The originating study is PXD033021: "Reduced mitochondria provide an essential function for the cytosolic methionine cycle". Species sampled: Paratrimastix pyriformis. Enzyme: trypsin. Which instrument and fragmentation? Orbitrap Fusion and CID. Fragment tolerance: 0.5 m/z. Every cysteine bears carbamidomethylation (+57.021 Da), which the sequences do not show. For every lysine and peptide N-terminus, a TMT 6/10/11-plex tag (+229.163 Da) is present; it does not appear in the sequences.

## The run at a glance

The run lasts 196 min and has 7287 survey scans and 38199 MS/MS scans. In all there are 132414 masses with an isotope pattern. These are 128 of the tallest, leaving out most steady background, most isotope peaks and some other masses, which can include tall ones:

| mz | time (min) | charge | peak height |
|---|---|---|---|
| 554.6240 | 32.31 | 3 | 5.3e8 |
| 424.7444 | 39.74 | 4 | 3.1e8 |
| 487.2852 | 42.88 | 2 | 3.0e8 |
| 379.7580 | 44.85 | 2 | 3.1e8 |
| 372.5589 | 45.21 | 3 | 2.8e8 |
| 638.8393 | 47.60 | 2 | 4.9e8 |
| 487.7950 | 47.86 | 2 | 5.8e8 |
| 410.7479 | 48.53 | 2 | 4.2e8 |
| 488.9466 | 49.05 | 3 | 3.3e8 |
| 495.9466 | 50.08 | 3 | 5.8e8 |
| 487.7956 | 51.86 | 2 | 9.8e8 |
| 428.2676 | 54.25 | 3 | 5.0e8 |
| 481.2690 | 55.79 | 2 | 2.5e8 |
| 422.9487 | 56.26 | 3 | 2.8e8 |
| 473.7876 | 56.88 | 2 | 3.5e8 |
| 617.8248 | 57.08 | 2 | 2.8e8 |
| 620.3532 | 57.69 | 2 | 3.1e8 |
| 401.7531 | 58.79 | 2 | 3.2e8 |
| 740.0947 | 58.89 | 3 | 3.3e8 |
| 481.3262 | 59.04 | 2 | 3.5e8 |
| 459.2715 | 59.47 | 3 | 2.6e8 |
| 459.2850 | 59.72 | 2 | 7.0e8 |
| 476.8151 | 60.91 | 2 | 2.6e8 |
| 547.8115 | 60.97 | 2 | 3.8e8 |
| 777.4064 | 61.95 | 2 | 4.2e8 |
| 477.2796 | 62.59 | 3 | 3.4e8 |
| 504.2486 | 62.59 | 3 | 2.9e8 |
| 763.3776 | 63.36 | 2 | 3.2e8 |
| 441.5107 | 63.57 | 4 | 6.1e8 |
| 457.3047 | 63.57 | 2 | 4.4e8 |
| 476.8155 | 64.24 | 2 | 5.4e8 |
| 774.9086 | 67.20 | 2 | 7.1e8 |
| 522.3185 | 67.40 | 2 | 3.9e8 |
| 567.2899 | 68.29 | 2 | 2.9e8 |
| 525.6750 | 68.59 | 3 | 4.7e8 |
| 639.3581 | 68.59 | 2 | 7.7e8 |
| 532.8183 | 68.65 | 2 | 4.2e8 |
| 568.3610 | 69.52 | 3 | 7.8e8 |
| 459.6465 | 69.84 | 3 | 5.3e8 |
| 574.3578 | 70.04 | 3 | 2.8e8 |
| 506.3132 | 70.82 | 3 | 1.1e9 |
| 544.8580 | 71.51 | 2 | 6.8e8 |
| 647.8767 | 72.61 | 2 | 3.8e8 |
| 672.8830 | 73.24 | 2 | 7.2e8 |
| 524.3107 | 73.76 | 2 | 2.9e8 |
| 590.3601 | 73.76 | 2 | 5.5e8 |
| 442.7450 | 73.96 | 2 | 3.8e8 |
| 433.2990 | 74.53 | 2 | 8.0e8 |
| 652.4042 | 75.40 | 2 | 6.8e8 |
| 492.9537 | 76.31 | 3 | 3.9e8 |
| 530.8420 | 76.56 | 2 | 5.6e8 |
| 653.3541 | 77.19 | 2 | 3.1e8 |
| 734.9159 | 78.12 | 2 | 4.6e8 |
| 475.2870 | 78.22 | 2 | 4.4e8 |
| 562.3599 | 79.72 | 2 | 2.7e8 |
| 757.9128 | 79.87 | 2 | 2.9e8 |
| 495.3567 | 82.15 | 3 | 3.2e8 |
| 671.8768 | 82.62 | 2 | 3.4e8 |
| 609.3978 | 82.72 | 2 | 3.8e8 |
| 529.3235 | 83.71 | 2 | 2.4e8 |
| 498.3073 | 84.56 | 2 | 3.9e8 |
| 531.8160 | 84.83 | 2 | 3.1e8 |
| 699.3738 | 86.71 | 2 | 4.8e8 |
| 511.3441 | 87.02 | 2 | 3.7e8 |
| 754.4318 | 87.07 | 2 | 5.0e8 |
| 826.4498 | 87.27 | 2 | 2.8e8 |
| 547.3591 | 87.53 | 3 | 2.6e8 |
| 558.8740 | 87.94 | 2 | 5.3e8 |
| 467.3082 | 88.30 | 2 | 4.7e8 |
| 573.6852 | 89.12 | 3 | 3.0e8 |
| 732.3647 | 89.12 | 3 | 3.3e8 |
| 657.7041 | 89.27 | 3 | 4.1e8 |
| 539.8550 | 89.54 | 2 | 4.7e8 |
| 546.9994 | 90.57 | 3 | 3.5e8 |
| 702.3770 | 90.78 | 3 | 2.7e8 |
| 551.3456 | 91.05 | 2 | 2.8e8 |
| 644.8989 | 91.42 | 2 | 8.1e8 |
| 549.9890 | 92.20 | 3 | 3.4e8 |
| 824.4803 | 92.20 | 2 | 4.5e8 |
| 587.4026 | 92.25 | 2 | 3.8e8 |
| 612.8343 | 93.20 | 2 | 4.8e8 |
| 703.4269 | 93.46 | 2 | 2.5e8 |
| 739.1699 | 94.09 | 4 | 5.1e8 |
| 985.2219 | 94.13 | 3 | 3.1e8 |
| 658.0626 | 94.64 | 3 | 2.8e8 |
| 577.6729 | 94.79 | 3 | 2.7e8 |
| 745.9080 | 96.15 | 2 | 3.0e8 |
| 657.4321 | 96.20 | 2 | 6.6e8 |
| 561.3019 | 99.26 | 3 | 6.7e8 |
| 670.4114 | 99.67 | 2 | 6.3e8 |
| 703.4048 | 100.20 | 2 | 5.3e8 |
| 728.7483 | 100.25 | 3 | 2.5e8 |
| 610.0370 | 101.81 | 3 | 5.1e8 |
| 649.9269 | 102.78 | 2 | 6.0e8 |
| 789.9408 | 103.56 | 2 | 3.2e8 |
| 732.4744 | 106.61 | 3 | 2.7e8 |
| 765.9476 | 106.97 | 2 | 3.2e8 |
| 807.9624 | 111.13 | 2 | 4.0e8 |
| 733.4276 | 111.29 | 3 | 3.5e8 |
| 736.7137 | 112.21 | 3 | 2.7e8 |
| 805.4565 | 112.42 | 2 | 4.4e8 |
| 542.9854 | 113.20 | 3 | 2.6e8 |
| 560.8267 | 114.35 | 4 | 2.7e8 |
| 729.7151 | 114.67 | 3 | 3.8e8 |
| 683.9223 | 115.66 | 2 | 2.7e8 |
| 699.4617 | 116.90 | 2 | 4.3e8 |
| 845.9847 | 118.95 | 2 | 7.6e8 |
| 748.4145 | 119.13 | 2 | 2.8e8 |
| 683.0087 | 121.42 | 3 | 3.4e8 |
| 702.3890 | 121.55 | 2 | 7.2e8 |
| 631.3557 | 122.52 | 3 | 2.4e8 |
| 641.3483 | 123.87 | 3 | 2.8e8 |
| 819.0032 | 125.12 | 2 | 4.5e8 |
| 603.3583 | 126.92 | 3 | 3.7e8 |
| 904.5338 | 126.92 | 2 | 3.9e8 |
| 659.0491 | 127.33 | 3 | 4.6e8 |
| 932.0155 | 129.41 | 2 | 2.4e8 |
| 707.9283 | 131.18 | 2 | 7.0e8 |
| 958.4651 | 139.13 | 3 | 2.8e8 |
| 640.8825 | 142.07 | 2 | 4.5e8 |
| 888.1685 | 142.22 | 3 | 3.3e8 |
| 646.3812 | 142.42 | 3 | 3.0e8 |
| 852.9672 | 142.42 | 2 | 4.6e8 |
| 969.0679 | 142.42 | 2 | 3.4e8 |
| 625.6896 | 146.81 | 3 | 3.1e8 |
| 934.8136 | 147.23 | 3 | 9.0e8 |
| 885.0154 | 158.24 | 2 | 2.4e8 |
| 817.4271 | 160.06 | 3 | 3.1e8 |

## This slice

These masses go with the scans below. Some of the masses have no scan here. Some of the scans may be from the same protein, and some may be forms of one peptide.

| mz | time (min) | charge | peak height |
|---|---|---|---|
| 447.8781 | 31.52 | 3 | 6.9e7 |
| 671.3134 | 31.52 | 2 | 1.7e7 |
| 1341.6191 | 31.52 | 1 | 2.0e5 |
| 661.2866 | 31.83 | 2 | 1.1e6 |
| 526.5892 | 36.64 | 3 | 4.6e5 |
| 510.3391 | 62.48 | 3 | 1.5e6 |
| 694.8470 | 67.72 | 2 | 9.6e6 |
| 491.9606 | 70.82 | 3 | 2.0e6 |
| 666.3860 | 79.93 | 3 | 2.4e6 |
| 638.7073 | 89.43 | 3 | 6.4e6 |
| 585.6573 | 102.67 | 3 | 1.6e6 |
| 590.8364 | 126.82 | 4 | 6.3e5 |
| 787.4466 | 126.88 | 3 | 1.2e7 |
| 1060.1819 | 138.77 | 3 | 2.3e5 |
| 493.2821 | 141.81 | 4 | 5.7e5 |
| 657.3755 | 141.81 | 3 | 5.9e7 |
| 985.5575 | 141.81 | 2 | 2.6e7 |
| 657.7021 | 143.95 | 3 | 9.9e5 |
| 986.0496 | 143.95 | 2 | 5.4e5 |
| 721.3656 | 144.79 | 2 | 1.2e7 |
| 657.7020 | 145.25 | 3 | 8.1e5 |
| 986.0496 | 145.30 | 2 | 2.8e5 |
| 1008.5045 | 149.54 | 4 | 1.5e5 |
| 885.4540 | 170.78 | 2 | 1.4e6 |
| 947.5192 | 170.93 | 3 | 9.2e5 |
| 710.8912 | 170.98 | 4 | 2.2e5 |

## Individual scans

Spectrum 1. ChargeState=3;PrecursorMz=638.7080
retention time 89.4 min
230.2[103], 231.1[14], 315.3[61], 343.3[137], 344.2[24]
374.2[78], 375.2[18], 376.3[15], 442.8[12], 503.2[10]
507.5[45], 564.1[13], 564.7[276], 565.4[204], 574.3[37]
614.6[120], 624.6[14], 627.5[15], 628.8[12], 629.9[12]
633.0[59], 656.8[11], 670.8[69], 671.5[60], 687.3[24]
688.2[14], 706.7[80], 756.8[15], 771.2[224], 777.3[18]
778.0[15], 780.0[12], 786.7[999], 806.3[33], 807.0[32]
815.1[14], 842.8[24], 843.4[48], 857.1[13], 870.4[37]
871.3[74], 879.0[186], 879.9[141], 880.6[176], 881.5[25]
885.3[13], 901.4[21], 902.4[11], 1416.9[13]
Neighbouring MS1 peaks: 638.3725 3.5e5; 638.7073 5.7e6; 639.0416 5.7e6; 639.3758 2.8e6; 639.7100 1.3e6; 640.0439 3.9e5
Fragment assignments:
- 374.2: y3 +AQR
- 574.3: y5 +AE
- 687.3: y6 +I
- 901.4: y8 +DV
- 786.7: y12^2
- 343.3: b1 +L
- 564.7: b6^2
- 614.6: b7^2 +V
- 670.8: b8^2 +I
- 706.7: b9^2 +A
- 771.2: b10^2 +E
- 315.3: a1
- 633.0: parent-H2O^3
- 375.2: y3 iso1
- 688.2: y6 iso1
- 902.4: y8 iso1
Proposed peptides:
1) LPSKEDVIAEAQR	99%

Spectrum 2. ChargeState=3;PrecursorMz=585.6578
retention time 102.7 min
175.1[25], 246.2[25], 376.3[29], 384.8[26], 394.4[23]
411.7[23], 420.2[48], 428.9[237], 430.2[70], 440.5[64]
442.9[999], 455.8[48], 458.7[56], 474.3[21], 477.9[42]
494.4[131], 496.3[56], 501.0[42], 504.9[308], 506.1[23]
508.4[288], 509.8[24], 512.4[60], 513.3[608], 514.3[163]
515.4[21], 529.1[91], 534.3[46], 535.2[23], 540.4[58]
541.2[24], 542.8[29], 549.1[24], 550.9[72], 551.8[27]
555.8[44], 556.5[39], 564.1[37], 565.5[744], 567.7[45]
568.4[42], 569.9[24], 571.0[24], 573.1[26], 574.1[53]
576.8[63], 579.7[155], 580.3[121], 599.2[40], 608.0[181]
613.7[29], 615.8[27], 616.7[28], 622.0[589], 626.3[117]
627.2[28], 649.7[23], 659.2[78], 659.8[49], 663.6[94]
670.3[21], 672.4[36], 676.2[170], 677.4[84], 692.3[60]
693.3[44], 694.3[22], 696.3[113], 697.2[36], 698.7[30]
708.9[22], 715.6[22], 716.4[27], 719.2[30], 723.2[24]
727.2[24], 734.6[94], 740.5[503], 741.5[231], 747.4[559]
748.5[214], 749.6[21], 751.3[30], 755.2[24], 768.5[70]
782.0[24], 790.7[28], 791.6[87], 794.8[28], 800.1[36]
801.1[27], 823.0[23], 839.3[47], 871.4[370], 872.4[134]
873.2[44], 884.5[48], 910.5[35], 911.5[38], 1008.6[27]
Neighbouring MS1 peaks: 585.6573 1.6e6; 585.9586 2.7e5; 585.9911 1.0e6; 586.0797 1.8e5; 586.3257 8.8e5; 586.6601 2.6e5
Fragment assignments:
- 175.1: y1 +R
- 513.3: y4 +PQI
- 626.3: y5 +I
- 740.5: y6 +N
- 871.4: y7 +M
- 1008.6: y8 +H
- 504.9: y8^2
- 663.6: y11^2 +VFA
- 430.2: b2 +AE
- 529.1: b3 +V
- 676.2: b4 +F
- 747.4: b5 +A
- 884.5: b6 +H
- 442.9: b6^2
- 508.4: b7^2 +M
- 565.5: b8^2 +N
- 622.0: b9^2 +I
- 734.6: b11^2 +PQ
- 579.7: parent-H2O^3
- 514.3: y4 iso1
- 627.2: y5 iso1
- 677.4: b4 iso1
- 741.5: y6 iso1
- 748.5: b5 iso1
- 872.4: y7 iso1
Proposed peptides:
1) AEVFAHMNIPQIR	99%

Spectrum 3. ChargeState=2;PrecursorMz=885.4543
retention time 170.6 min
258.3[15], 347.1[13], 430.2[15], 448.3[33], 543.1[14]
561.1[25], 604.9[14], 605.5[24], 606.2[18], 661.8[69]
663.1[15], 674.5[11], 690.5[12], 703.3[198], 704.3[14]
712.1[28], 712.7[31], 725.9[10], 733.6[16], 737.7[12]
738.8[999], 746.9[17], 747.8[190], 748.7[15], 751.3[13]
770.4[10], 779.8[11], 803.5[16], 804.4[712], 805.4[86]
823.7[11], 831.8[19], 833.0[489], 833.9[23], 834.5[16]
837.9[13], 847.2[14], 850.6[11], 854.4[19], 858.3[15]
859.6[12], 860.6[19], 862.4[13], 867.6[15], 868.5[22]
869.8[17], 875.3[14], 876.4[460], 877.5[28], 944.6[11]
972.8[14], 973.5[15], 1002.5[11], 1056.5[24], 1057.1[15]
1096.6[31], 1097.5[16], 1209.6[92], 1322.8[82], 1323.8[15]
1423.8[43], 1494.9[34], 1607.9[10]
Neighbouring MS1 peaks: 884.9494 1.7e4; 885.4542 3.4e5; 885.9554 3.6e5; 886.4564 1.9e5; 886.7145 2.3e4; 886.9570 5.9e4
Fragment assignments:
- 448.3: y5
- 1096.6: b6
- 1209.6: b7 +I
- 1322.8: b8 +I
- 1423.8: b9 +T
- 1494.9: b10 +A
- 876.4: parent-H2O^2
- 1097.5: b6 iso1
- 1323.8: b8 iso1
Proposed peptides:
1) WIECDYIITALGS	98%

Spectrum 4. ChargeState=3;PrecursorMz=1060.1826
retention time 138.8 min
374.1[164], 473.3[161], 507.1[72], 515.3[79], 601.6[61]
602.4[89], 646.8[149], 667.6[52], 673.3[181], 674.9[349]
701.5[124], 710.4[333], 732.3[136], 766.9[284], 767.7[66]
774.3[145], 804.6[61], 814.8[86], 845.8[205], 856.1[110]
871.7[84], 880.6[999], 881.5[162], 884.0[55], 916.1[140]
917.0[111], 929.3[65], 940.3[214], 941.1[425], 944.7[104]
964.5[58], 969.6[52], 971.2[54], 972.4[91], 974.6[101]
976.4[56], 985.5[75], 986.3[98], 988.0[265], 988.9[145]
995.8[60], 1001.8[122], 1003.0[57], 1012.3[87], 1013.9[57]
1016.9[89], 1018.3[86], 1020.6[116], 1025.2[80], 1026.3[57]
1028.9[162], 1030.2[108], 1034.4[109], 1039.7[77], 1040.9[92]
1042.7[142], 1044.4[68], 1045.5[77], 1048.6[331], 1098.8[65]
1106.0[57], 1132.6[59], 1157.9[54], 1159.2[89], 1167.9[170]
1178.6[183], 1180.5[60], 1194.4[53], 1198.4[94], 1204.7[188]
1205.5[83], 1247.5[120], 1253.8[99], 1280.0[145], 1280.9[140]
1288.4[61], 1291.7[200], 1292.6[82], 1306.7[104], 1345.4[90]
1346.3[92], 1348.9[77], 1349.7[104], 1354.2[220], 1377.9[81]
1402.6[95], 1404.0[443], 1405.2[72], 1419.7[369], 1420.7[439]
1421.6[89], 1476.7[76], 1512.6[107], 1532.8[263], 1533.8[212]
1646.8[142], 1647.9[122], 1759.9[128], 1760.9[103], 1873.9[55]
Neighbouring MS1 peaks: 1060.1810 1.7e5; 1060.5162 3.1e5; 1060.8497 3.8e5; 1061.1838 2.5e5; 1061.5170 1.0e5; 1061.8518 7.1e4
Fragment assignments:
- 374.1: y3 +FAH
- 473.3: y4 +V
- 602.4: y5 +E
- 673.3: y6 +A
- 1204.7: y11
- 916.1: y17^2
- 944.7: y18^2 +G
- 1178.6: b9
- 1291.7: b10 +L
- 1348.9: b11 +G
- 674.9: b11^2
- 1873.9: b16
- 988.0: b17^2 +T
- 1167.9: b20^2 +CQA
- 1253.8: b22^2 +AT
- 1476.7: b26^2
- 1512.6: b27^2 +A
- 710.4: y13^2 or b12^2
- 871.7: b15-H2O^2 or y16-H2O^2
- 880.6: y16^2 or b15^2
- 1419.7: y13 or b12
- 1532.8: y14 or b13
- 1646.8: y15 or b14
- 1759.9: y16 or b15
- 1205.5: y11 iso1
- 1292.6: b10 iso1
Proposed peptides:
1) GACTLNNSMLGAININTCQAATAEVFAH	99%

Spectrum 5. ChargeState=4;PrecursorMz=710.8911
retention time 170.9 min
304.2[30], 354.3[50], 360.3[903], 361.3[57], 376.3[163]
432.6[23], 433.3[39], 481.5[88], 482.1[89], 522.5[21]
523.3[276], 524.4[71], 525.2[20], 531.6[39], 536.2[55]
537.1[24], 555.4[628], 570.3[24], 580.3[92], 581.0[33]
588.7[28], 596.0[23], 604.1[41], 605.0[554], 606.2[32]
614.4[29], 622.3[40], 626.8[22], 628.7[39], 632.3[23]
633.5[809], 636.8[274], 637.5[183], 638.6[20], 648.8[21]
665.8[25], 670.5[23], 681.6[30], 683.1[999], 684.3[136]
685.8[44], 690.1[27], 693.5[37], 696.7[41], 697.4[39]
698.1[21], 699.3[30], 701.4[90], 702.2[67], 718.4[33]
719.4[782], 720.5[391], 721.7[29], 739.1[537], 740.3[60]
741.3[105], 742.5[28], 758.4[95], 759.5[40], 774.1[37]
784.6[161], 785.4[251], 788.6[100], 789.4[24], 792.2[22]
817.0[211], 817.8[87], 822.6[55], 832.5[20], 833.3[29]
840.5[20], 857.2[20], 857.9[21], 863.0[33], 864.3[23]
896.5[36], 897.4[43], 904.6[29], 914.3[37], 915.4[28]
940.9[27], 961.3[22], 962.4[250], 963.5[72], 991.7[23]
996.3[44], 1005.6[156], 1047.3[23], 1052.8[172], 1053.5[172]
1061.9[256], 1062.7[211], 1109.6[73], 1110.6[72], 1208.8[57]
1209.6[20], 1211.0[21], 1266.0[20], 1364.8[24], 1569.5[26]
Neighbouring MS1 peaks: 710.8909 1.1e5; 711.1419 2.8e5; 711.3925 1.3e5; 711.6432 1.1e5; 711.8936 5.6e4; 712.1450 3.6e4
Fragment assignments:
- 376.3: y1 +K
- 523.3: y2 +F
- 622.3: y3 +V
- 719.4: y4 +P
- 360.3: y4^2
- 832.5: y5 +I
- 636.8: y10^2
- 739.1: y12^2 +GF
- 788.6: y13^2 +V
- 817.0: y14^2 +G
- 792.2: b5
- 962.4: b7 +AV
- 1109.6: b8 +F
- 555.4: b8^2
- 1208.8: b9 +V
- 605.0: b9^2
- 633.5: b10^2 +G
- 1364.8: b11 +V
- 683.1: b11^2
- 784.6: b13^2 +GF
- 904.6: b16^2 +PAA
- 1061.9: b19^2 +NSI
- 701.4: y4-H2O or y11-H2O^2
- 524.4: y2 iso1
- 720.5: y4 iso1
- 963.5: b7 iso1
- 1209.6: b9 iso1
Proposed peptides:
1) DQGFDAVFVGVGFPAANSIPVFK	99%

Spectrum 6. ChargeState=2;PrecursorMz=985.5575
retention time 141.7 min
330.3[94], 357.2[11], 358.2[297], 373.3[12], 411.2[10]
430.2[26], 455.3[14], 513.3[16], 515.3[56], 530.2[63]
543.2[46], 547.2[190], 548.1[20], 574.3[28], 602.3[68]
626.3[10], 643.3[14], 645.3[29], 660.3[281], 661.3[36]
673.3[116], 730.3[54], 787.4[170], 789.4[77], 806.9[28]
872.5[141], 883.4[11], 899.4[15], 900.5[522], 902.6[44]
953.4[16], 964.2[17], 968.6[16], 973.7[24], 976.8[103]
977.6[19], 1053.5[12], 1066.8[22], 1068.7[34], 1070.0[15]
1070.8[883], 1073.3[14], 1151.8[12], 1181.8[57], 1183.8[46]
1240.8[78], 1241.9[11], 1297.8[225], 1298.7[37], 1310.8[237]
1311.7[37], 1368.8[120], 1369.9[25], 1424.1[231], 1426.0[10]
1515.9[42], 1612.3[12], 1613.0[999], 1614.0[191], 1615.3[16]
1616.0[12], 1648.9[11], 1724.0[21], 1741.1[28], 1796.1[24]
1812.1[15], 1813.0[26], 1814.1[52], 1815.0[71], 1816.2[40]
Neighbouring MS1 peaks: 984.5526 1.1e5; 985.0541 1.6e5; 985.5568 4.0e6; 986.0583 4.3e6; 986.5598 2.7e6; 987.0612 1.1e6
Fragment assignments:
- 547.2: y4
- 660.3: y5 +I
- 789.4: y6 +E
- 902.6: y7 +I
- 973.7: y8 +A
- 1070.8: y9 +P
- 1183.8: y10 +I
- 1240.8: y11 +G
- 1297.8: y12 +G
- 1368.8: y13 +A
- 1515.9: y14 +F
- 1613.0: y15 +P
- 806.9: y15^2
- 358.2: b1 +Q
- 602.3: b3 +PF
- 673.3: b4 +A
- 730.3: b5 +G
- 787.4: b6 +G
- 900.5: b7 +I
- 1068.7: b9 +PA
- 1181.8: b10 +I
- 1310.8: b11 +E
- 1424.1: b12 +I
- 1648.9: b14 +PQ
- 1796.1: b15 +F
- 530.2: y4-NH3
- 330.3: a1
- 574.3: a3
- 645.3: a4
- 872.5: a7
- 976.8: parent-H2O^2
- 548.1: y4 iso1
- 661.3: y5 iso1
- 1241.9: y11 iso1
- 1298.7: y12 iso1
- 1311.7: b11 iso1
- 1369.9: y13 iso1
- 1614.0: y15 iso1
Proposed peptides:
1) QPFAGGIPAIEIPQFR	99%

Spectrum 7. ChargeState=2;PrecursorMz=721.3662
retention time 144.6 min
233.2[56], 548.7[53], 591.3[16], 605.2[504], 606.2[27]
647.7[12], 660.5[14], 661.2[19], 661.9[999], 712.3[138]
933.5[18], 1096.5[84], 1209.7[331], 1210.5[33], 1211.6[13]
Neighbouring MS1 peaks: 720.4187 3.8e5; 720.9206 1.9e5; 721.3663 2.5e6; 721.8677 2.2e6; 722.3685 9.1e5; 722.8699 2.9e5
Fragment assignments:
- 233.2: y2 +IT
- 933.5: b5
- 1096.5: b6 +Y
- 1209.7: b7 +I
- 712.3: parent-H2O^2
- 1210.5: b7 iso1
Proposed peptides:
1) WIECDYIIT	90%

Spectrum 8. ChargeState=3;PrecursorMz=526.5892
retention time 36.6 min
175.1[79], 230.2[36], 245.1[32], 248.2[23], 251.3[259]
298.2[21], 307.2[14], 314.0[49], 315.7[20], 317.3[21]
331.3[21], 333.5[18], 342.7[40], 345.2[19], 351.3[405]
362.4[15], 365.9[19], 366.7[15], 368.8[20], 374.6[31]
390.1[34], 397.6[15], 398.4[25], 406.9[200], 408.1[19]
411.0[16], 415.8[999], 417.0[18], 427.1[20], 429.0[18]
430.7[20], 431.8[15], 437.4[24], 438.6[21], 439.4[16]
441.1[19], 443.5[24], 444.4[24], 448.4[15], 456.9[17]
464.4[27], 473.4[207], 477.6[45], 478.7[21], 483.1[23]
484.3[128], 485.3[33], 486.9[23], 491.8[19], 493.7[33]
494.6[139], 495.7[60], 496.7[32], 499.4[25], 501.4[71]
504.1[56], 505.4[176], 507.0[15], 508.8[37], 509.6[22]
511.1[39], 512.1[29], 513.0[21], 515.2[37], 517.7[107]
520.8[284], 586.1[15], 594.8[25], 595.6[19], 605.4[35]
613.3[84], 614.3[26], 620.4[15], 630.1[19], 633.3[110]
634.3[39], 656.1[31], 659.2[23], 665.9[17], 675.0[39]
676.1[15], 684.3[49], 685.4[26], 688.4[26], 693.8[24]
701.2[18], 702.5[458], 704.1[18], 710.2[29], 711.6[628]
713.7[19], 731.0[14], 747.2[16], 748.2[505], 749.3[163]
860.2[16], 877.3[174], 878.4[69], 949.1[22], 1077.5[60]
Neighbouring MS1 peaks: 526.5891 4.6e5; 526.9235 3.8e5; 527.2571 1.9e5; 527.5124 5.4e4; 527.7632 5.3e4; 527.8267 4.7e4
Fragment assignments:
- 175.1: y1 +R
- 331.3: y2 +R
- 501.4: y4 +GL
- 251.3: y4^2
- 351.3: y6^2 +AE
- 415.8: y7^2 +E
- 473.4: y8^2 +D
- 594.8: y10^2 +NE
- 390.1: b1 +C
- 633.3: b3 +NE
- 748.2: b4 +D
- 877.3: b5 +E
- 1077.5: b7 +AE
- 702.5: b10^2 +GLR
- 484.3: y4-NH3
- 613.3: y5-NH3
- 406.9: y7-H2O^2
- 605.4: a3
- 520.8: parent-H2O^3
- 485.3: y4-NH3 iso1
- 614.3: y5-NH3 iso1
- 634.3: b3 iso1
- 749.3: b4 iso1
- 878.4: b5 iso1
Proposed peptides:
1) CNEDEAEGLRR	99%

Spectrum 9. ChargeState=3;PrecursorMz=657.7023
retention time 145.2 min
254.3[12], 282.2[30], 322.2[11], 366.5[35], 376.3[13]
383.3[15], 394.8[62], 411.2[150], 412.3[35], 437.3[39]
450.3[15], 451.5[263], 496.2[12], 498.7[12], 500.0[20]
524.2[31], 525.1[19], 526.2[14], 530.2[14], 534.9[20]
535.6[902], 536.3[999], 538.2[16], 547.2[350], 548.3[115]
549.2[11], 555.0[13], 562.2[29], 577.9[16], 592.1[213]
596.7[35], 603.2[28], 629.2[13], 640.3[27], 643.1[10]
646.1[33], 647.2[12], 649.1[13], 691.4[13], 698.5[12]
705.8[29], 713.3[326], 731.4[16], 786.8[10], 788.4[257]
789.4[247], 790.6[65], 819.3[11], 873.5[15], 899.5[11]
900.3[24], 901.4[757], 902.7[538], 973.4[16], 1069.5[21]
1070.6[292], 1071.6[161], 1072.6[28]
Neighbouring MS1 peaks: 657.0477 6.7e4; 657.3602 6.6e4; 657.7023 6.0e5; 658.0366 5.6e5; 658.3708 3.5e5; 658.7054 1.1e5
Relative to scan 6, the neutral mass is about 0.98 Da heavier. The peaks in common include scan 6's y4, y6 and y9.
Fragment assignments:
- 547.2: y4
- 789.4: y6 +EI
- 1070.6: y9 +PAI
- 603.2: b3 +Q(deam)PF
- 788.4: b6 +AGG
- 901.4: b7 +I
- 1069.5: b9 +PA
- 713.3: b12^2 +IEI
- 640.3: y12-H2O^2
- 535.6: b9^2 or y9^2
- 592.1: b10^2 or y10^2
- 548.3: y4 iso1
- 790.6: y6 iso1
- 1071.6: y9 iso1
Proposed peptides:
1) Q(deam)PFAGGIPAIEIPQFR	95%

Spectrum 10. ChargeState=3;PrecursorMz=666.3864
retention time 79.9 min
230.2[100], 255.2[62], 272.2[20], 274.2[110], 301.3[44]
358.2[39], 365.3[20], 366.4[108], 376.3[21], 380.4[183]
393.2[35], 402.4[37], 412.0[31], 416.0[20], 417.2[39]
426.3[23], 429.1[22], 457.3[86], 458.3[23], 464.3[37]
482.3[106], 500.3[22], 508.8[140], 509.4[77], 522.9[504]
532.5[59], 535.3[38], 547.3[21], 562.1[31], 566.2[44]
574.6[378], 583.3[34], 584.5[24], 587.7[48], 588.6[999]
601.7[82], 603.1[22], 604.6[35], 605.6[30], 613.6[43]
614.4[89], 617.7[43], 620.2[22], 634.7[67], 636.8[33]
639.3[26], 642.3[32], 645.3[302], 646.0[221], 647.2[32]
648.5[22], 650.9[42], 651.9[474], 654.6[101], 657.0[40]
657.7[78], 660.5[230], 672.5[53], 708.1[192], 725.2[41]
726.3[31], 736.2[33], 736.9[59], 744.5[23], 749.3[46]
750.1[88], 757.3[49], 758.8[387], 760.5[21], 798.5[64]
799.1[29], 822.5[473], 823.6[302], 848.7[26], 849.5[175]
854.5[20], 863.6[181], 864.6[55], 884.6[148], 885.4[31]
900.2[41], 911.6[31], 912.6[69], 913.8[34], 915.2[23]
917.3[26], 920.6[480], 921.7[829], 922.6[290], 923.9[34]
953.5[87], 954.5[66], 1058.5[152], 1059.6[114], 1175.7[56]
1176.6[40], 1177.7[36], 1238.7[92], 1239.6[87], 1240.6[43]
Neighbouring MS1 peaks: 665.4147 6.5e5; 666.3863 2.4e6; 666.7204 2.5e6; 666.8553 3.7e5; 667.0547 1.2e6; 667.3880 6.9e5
Fragment assignments:
- 272.2: y2 +PR
- 482.3: y4 +PL
- 583.3: y5 +T
- 654.6: y6 +A
- 822.5: y8 +PA
- 412.0: y8^2
- 953.5: y9 +M
- 1238.7: y12 +PGM
- 301.3: b1 +A
- 402.4: b2 +T
- 380.4: b3^2 +K
- 457.3: b5^2 +PG
- 522.9: b6^2 +M
- 1175.7: b7 +M
- 588.6: b7^2
- 672.5: b9^2 +PA
- 708.1: b10^2 +A
- 758.8: b11^2 +T
- 863.6: b13^2 +PL
- 660.5: parent-H2O^3
- 823.6: y8 iso1
- 954.5: y9 iso1
- 1176.6: b7 iso1
- 1239.6: y12 iso1
Proposed peptides:
1) ATKPGMMPAATPLPR	99%

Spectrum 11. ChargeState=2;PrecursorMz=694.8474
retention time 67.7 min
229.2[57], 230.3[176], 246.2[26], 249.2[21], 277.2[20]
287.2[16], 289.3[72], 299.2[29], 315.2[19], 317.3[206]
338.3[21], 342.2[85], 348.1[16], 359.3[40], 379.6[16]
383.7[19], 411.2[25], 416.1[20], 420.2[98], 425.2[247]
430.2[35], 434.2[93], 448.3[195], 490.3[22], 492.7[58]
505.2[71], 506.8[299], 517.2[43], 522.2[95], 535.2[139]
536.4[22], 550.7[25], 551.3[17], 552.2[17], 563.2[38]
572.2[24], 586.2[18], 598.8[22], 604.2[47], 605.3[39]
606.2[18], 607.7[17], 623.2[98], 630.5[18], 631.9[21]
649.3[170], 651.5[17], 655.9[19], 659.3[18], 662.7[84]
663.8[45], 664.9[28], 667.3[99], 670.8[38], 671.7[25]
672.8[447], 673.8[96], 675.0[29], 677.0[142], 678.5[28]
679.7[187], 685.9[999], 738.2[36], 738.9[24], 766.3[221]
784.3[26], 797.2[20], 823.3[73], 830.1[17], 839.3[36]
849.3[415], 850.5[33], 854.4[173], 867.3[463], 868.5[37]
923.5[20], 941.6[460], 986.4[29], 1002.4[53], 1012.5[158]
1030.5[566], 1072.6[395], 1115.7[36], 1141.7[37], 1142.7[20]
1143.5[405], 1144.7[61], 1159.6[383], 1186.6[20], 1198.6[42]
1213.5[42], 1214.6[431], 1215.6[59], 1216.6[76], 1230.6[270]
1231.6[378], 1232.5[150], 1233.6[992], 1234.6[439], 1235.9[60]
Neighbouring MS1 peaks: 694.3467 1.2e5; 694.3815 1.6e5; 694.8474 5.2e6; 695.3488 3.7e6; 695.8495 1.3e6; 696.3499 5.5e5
Fragment assignments:
- 246.2: y2 +AR
- 359.3: y3 +L
- 522.2: y4 +Y
- 623.2: y5 +T
- 854.4: y7 +CA
- 941.6: y8 +S
- 1072.6: y9 +M
- 317.3: b1 +S
- 448.3: b2 +M
- 535.2: b3 +S
- 766.3: b5 +CA
- 867.3: b6 +T
- 1030.5: b7 +Y
- 1143.5: b8 +L
- 1214.6: b9 +A
- 229.2: y2-NH3
- 342.2: y3-NH3
- 505.2: y4-NH3
- 430.2: b2-H2O
- 517.2: b3-H2O
- 1012.5: b7-H2O
- 289.3: a1
- 420.2: a2
- 667.3: a4
- 685.9: parent-H2O^2
- 536.4: b3 iso1
- 868.5: b6 iso1
- 1144.7: b8 iso1
- 1215.6: b9 iso1
Proposed peptides:
1) SMSCATYLAR	99%

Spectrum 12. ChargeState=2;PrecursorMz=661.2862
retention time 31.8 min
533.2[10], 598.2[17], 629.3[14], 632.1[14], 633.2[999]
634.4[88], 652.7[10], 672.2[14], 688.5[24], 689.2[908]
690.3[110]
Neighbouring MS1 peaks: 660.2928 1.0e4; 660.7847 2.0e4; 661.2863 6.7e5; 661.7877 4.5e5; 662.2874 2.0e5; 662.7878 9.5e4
Fragment assignments:
- 689.2: y5
- 633.2: b3 +CQD
- 690.3: y5 iso1
Proposed peptides:
1) CQDPPCCR	60%

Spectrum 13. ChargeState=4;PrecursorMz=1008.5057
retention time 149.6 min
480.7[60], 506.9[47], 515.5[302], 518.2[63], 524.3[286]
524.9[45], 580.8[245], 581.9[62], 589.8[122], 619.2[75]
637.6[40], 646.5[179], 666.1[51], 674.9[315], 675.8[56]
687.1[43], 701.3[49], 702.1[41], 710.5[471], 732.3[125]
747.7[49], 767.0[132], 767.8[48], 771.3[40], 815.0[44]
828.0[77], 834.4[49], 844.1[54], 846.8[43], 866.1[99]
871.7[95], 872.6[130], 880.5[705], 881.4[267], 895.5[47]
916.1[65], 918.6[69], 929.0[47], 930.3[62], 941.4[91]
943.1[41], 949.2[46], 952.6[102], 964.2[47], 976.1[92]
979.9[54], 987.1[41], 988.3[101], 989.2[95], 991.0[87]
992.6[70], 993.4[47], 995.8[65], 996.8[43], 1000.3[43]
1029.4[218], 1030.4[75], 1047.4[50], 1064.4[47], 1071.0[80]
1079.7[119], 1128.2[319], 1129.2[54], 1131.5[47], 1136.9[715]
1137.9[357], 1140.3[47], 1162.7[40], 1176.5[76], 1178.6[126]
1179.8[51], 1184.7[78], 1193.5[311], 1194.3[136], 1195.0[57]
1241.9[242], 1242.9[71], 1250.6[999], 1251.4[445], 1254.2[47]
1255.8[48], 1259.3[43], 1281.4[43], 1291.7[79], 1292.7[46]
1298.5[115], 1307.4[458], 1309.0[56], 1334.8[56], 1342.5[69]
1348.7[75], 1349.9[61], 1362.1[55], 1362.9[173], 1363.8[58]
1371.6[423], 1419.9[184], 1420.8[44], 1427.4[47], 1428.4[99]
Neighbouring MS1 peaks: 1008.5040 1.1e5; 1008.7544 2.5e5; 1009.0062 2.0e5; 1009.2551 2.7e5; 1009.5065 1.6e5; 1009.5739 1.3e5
Compared with scan 4, the neutral mass is about 852.47 Da heavier. The peaks in common include scan 4's b9, b10, b11, b11^2 and b17^2.
Fragment assignments:
- 949.2: y17^2
- 1029.4: y18^2 +C
- 1136.9: y20^2 +NT
- 1193.5: y21^2 +I
- 1250.6: y22^2 +N
- 1427.4: y26^2
- 518.2: b3 +GAC
- 732.3: b5 +TL
- 1178.6: b9
- 589.8: b9^2
- 1291.7: b10 +L
- 646.5: b10^2
- 1348.7: b11 +G
- 674.9: b11^2
- 1419.9: b12 +A
- 710.5: b12^2
- 767.0: b13^2 +I
- 880.5: b15^2 +NI
- 988.3: b17^2 +NT
- 871.7: y7 or y23^3
- 1079.7: y9 or y19^2
- 1179.8: b9 iso1
- 1292.7: b10 iso1
- 1420.8: b12 iso1
Proposed peptides:
1) GACTLNNSMLGAININTCQAATAEVFAHMNIPQIR	99%

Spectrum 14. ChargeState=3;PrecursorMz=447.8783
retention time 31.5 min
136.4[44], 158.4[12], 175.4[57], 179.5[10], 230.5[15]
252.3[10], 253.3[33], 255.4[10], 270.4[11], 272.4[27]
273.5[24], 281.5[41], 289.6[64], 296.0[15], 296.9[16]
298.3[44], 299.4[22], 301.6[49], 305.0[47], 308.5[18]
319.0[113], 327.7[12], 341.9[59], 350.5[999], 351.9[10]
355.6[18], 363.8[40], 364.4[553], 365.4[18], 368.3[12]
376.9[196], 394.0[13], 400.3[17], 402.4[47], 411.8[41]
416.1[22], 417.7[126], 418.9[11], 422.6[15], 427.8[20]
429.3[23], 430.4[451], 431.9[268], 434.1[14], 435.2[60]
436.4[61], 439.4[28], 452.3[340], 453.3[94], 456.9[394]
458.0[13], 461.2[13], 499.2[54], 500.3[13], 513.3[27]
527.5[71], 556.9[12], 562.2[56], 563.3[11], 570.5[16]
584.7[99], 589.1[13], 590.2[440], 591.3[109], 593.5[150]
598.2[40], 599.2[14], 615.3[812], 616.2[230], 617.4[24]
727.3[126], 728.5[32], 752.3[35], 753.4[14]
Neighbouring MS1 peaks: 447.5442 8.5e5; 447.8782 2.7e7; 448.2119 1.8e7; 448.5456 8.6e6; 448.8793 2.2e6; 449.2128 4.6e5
Fragment assignments:
- 175.4: y1 +R
- 452.3: y3 +YN
- 615.3: y4 +Y
- 376.9: y5^2 +H
- 456.9: y6^2 +C
- 430.4: b2 +AE
- 590.2: b3 +C
- 727.3: b4 +H
- 364.4: b4^2
- 527.5: b6^2 +YY
- 584.7: b7^2 +N
- 435.2: y3-NH3
- 453.3: y3 iso1
- 591.3: b3 iso1
- 616.2: y4 iso1
- 728.5: b4 iso1
Proposed peptides:
1) AECHYYNR	99%

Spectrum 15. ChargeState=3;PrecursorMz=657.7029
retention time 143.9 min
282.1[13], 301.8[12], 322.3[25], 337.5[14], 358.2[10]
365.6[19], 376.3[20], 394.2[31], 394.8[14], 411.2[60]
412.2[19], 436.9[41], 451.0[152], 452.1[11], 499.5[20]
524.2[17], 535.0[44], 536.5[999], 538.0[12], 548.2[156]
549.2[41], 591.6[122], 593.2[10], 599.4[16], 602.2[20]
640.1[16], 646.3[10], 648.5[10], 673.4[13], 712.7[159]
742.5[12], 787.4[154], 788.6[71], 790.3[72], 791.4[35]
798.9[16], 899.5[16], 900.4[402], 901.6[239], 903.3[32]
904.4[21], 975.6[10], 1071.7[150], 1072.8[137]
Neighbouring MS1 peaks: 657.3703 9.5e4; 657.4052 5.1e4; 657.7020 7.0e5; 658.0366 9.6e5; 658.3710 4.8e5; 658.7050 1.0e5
Relative to scan 6, this peptide measures about 0.99 Da heavier. Shared peaks include that scan's b3, b6 and b7.
Fragment assignments:
- 548.2: y4
- 790.3: y6 +EI
- 903.3: y7 +I
- 1071.7: y9 +PA
- 536.5: y9^2
- 602.2: b3 +QPF
- 787.4: b6 +AGG
- 394.2: b6^2
- 900.4: b7 +I
- 499.5: b8^2 +P
- 535.0: b9^2 +A
- 591.6: b10^2 +I
- 712.7: b12^2 +EI
- 451.0: b7^2 or y3
- 549.2: y4 iso1
- 788.6: b6 iso1
- 791.4: y6 iso1
- 901.6: b7 iso1
- 904.4: y7 iso1
Proposed peptides:
1) QPFAGGIPAIEIPQ(deam)FR	90%

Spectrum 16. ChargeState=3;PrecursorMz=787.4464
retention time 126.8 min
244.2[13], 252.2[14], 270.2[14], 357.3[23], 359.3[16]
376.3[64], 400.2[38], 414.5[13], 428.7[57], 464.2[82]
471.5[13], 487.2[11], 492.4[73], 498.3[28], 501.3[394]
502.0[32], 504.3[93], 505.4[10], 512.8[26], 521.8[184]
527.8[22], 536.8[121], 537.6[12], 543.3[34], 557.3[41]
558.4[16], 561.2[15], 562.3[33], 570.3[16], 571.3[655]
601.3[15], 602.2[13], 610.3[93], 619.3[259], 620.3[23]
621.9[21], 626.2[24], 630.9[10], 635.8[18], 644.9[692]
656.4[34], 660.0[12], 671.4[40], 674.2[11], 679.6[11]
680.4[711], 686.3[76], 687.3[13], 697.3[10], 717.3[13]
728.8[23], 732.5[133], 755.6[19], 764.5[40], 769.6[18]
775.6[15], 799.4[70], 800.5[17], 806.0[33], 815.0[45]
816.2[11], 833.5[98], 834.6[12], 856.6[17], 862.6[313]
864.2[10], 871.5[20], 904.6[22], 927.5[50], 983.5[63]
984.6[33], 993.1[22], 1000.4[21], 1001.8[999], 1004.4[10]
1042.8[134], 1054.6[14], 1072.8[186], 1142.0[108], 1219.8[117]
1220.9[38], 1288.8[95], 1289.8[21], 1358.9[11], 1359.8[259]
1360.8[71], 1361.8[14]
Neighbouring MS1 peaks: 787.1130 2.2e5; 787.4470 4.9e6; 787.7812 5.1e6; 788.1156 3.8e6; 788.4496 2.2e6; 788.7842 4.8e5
Fragment assignments:
- 376.3: y1 +K
- 504.3: y2 +Q
- 619.3: y3 +D
- 732.5: y4 +I
- 833.5: y5 +T
- 904.6: y6 +A
- 1001.8: y7 +P
- 501.3: y7^2
- 1072.8: y8 +A
- 536.8: y8^2
- 1219.8: y9 +F
- 610.3: y9^2
- 686.3: b5
- 799.4: b6 +I
- 927.5: b8 +GA
- 1042.8: b9 +D
- 521.8: b9^2
- 571.3: b10^2 +V
- 1288.8: b11 +F
- 644.9: b11^2
- 1359.8: b12 +A
- 680.4: b12^2
- 764.5: b14^2 +PA
- 815.0: b15^2 +T
- 871.5: b16^2 +I
- 993.1: b18^2 +DQ
- 671.4: b12-H2O^2
- 806.0: b15-H2O^2
- 862.6: b16-H2O^2
- 505.4: y2 iso1
- 620.3: y3 iso1
- 687.3: b5 iso1
- 800.5: b6 iso1
- 834.6: y5 iso1
- 1220.9: y9 iso1
- 1289.8: b11 iso1
- 1360.8: b12 iso1
Proposed peptides:
1) ALGSQIGADVFAPATIDQK	99%

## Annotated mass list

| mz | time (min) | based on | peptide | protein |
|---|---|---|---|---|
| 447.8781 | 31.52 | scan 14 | AECHYYNR | dihydropyrimidine dehydrogenase (NADP(+)) (A0ABQ8UP25) |
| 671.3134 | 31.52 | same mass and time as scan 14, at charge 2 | AECHYYNR | dihydropyrimidine dehydrogenase (NADP(+)) (A0ABQ8UP25) |
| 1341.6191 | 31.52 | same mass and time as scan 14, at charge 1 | AECHYYNR | dihydropyrimidine dehydrogenase (NADP(+)) (A0ABQ8UP25) |
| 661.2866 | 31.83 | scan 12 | CQDPPCCR (uncertain) | dihydropyrimidine dehydrogenase (NADP(+)) (A0ABQ8UP25), if the peptide is right |
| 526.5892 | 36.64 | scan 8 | CNEDEAEGLRR | dihydropyrimidine dehydrogenase (NADP(+)) (A0ABQ8UP25) |
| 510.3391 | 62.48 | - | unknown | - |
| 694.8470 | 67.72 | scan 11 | SMSCATYLAR | dihydropyrimidine dehydrogenase (NADP(+)) (A0ABQ8UP25) |
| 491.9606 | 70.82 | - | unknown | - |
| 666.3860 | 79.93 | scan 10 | ATKPGMMPAATPLPR | dihydropyrimidine dehydrogenase (NADP(+)) (A0ABQ8UP25) |
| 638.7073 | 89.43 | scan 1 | LPSKEDVIAEAQR | dihydropyrimidine dehydrogenase (NADP(+)) (A0ABQ8UP25) |
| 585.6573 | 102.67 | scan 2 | AEVFAHMNIPQIR | dihydropyrimidine dehydrogenase (NADP(+)) (A0ABQ8UP25) |
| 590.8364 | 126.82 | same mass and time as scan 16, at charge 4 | ALGSQIGADVFAPATIDQK | dihydropyrimidine dehydrogenase (NADP(+)) (A0ABQ8UP25) |
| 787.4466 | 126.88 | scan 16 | ALGSQIGADVFAPATIDQK | dihydropyrimidine dehydrogenase (NADP(+)) (A0ABQ8UP25) |
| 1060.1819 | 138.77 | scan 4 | GACTLNNSMLGAININTCQAATAEVFAH | dihydropyrimidine dehydrogenase (NADP(+)) (A0ABQ8UP25) |
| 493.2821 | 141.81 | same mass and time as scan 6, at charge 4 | QPFAGGIPAIEIPQFR | dihydropyrimidine dehydrogenase (NADP(+)) (A0ABQ8UP25) |
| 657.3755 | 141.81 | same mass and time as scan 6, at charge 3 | QPFAGGIPAIEIPQFR | dihydropyrimidine dehydrogenase (NADP(+)) (A0ABQ8UP25) |
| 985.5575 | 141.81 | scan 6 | QPFAGGIPAIEIPQFR | dihydropyrimidine dehydrogenase (NADP(+)) (A0ABQ8UP25) |
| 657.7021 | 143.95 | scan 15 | QPFAGGIPAIEIPQ(deam)FR | dihydropyrimidine dehydrogenase (NADP(+)) (A0ABQ8UP25) |
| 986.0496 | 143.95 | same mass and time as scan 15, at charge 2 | QPFAGGIPAIEIPQ(deam)FR | dihydropyrimidine dehydrogenase (NADP(+)) (A0ABQ8UP25) |
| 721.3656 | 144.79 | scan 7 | WIECDYIIT | dihydropyrimidine dehydrogenase (NADP(+)) (A0ABQ8UP25) |
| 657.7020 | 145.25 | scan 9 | Q(deam)PFAGGIPAIEIPQFR | dihydropyrimidine dehydrogenase (NADP(+)) (A0ABQ8UP25) |
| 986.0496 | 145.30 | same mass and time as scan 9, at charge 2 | Q(deam)PFAGGIPAIEIPQFR | dihydropyrimidine dehydrogenase (NADP(+)) (A0ABQ8UP25) |
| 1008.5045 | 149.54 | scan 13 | GACTLNNSMLGAININTCQAATAEVFAHMNIPQIR | dihydropyrimidine dehydrogenase (NADP(+)) (A0ABQ8UP25) |
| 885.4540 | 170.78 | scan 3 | WIECDYIITALGS | dihydropyrimidine dehydrogenase (NADP(+)) (A0ABQ8UP25) |
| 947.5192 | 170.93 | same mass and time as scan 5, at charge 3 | DQGFDAVFVGVGFPAANSIPVFK | dihydropyrimidine dehydrogenase (NADP(+)) (A0ABQ8UP25) |
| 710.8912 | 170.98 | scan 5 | DQGFDAVFVGVGFPAANSIPVFK | dihydropyrimidine dehydrogenase (NADP(+)) (A0ABQ8UP25) |

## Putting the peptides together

- Scans 1, 2, 3, 4, 5, 6, 7, 8, 9, 10, 11, 13, 14, 15 and 16: 13 peptides of dihydropyrimidine dehydrogenase (NADP(+)) (PAPYR_2780, A0ABQ8UP25). These scans cover residues 39-46, 65-77, 137-171, 194-203, 215-230, 267-289, 310-324, 366-376 and 422-449 of its 1051 residues. Scan 12 may belong here too.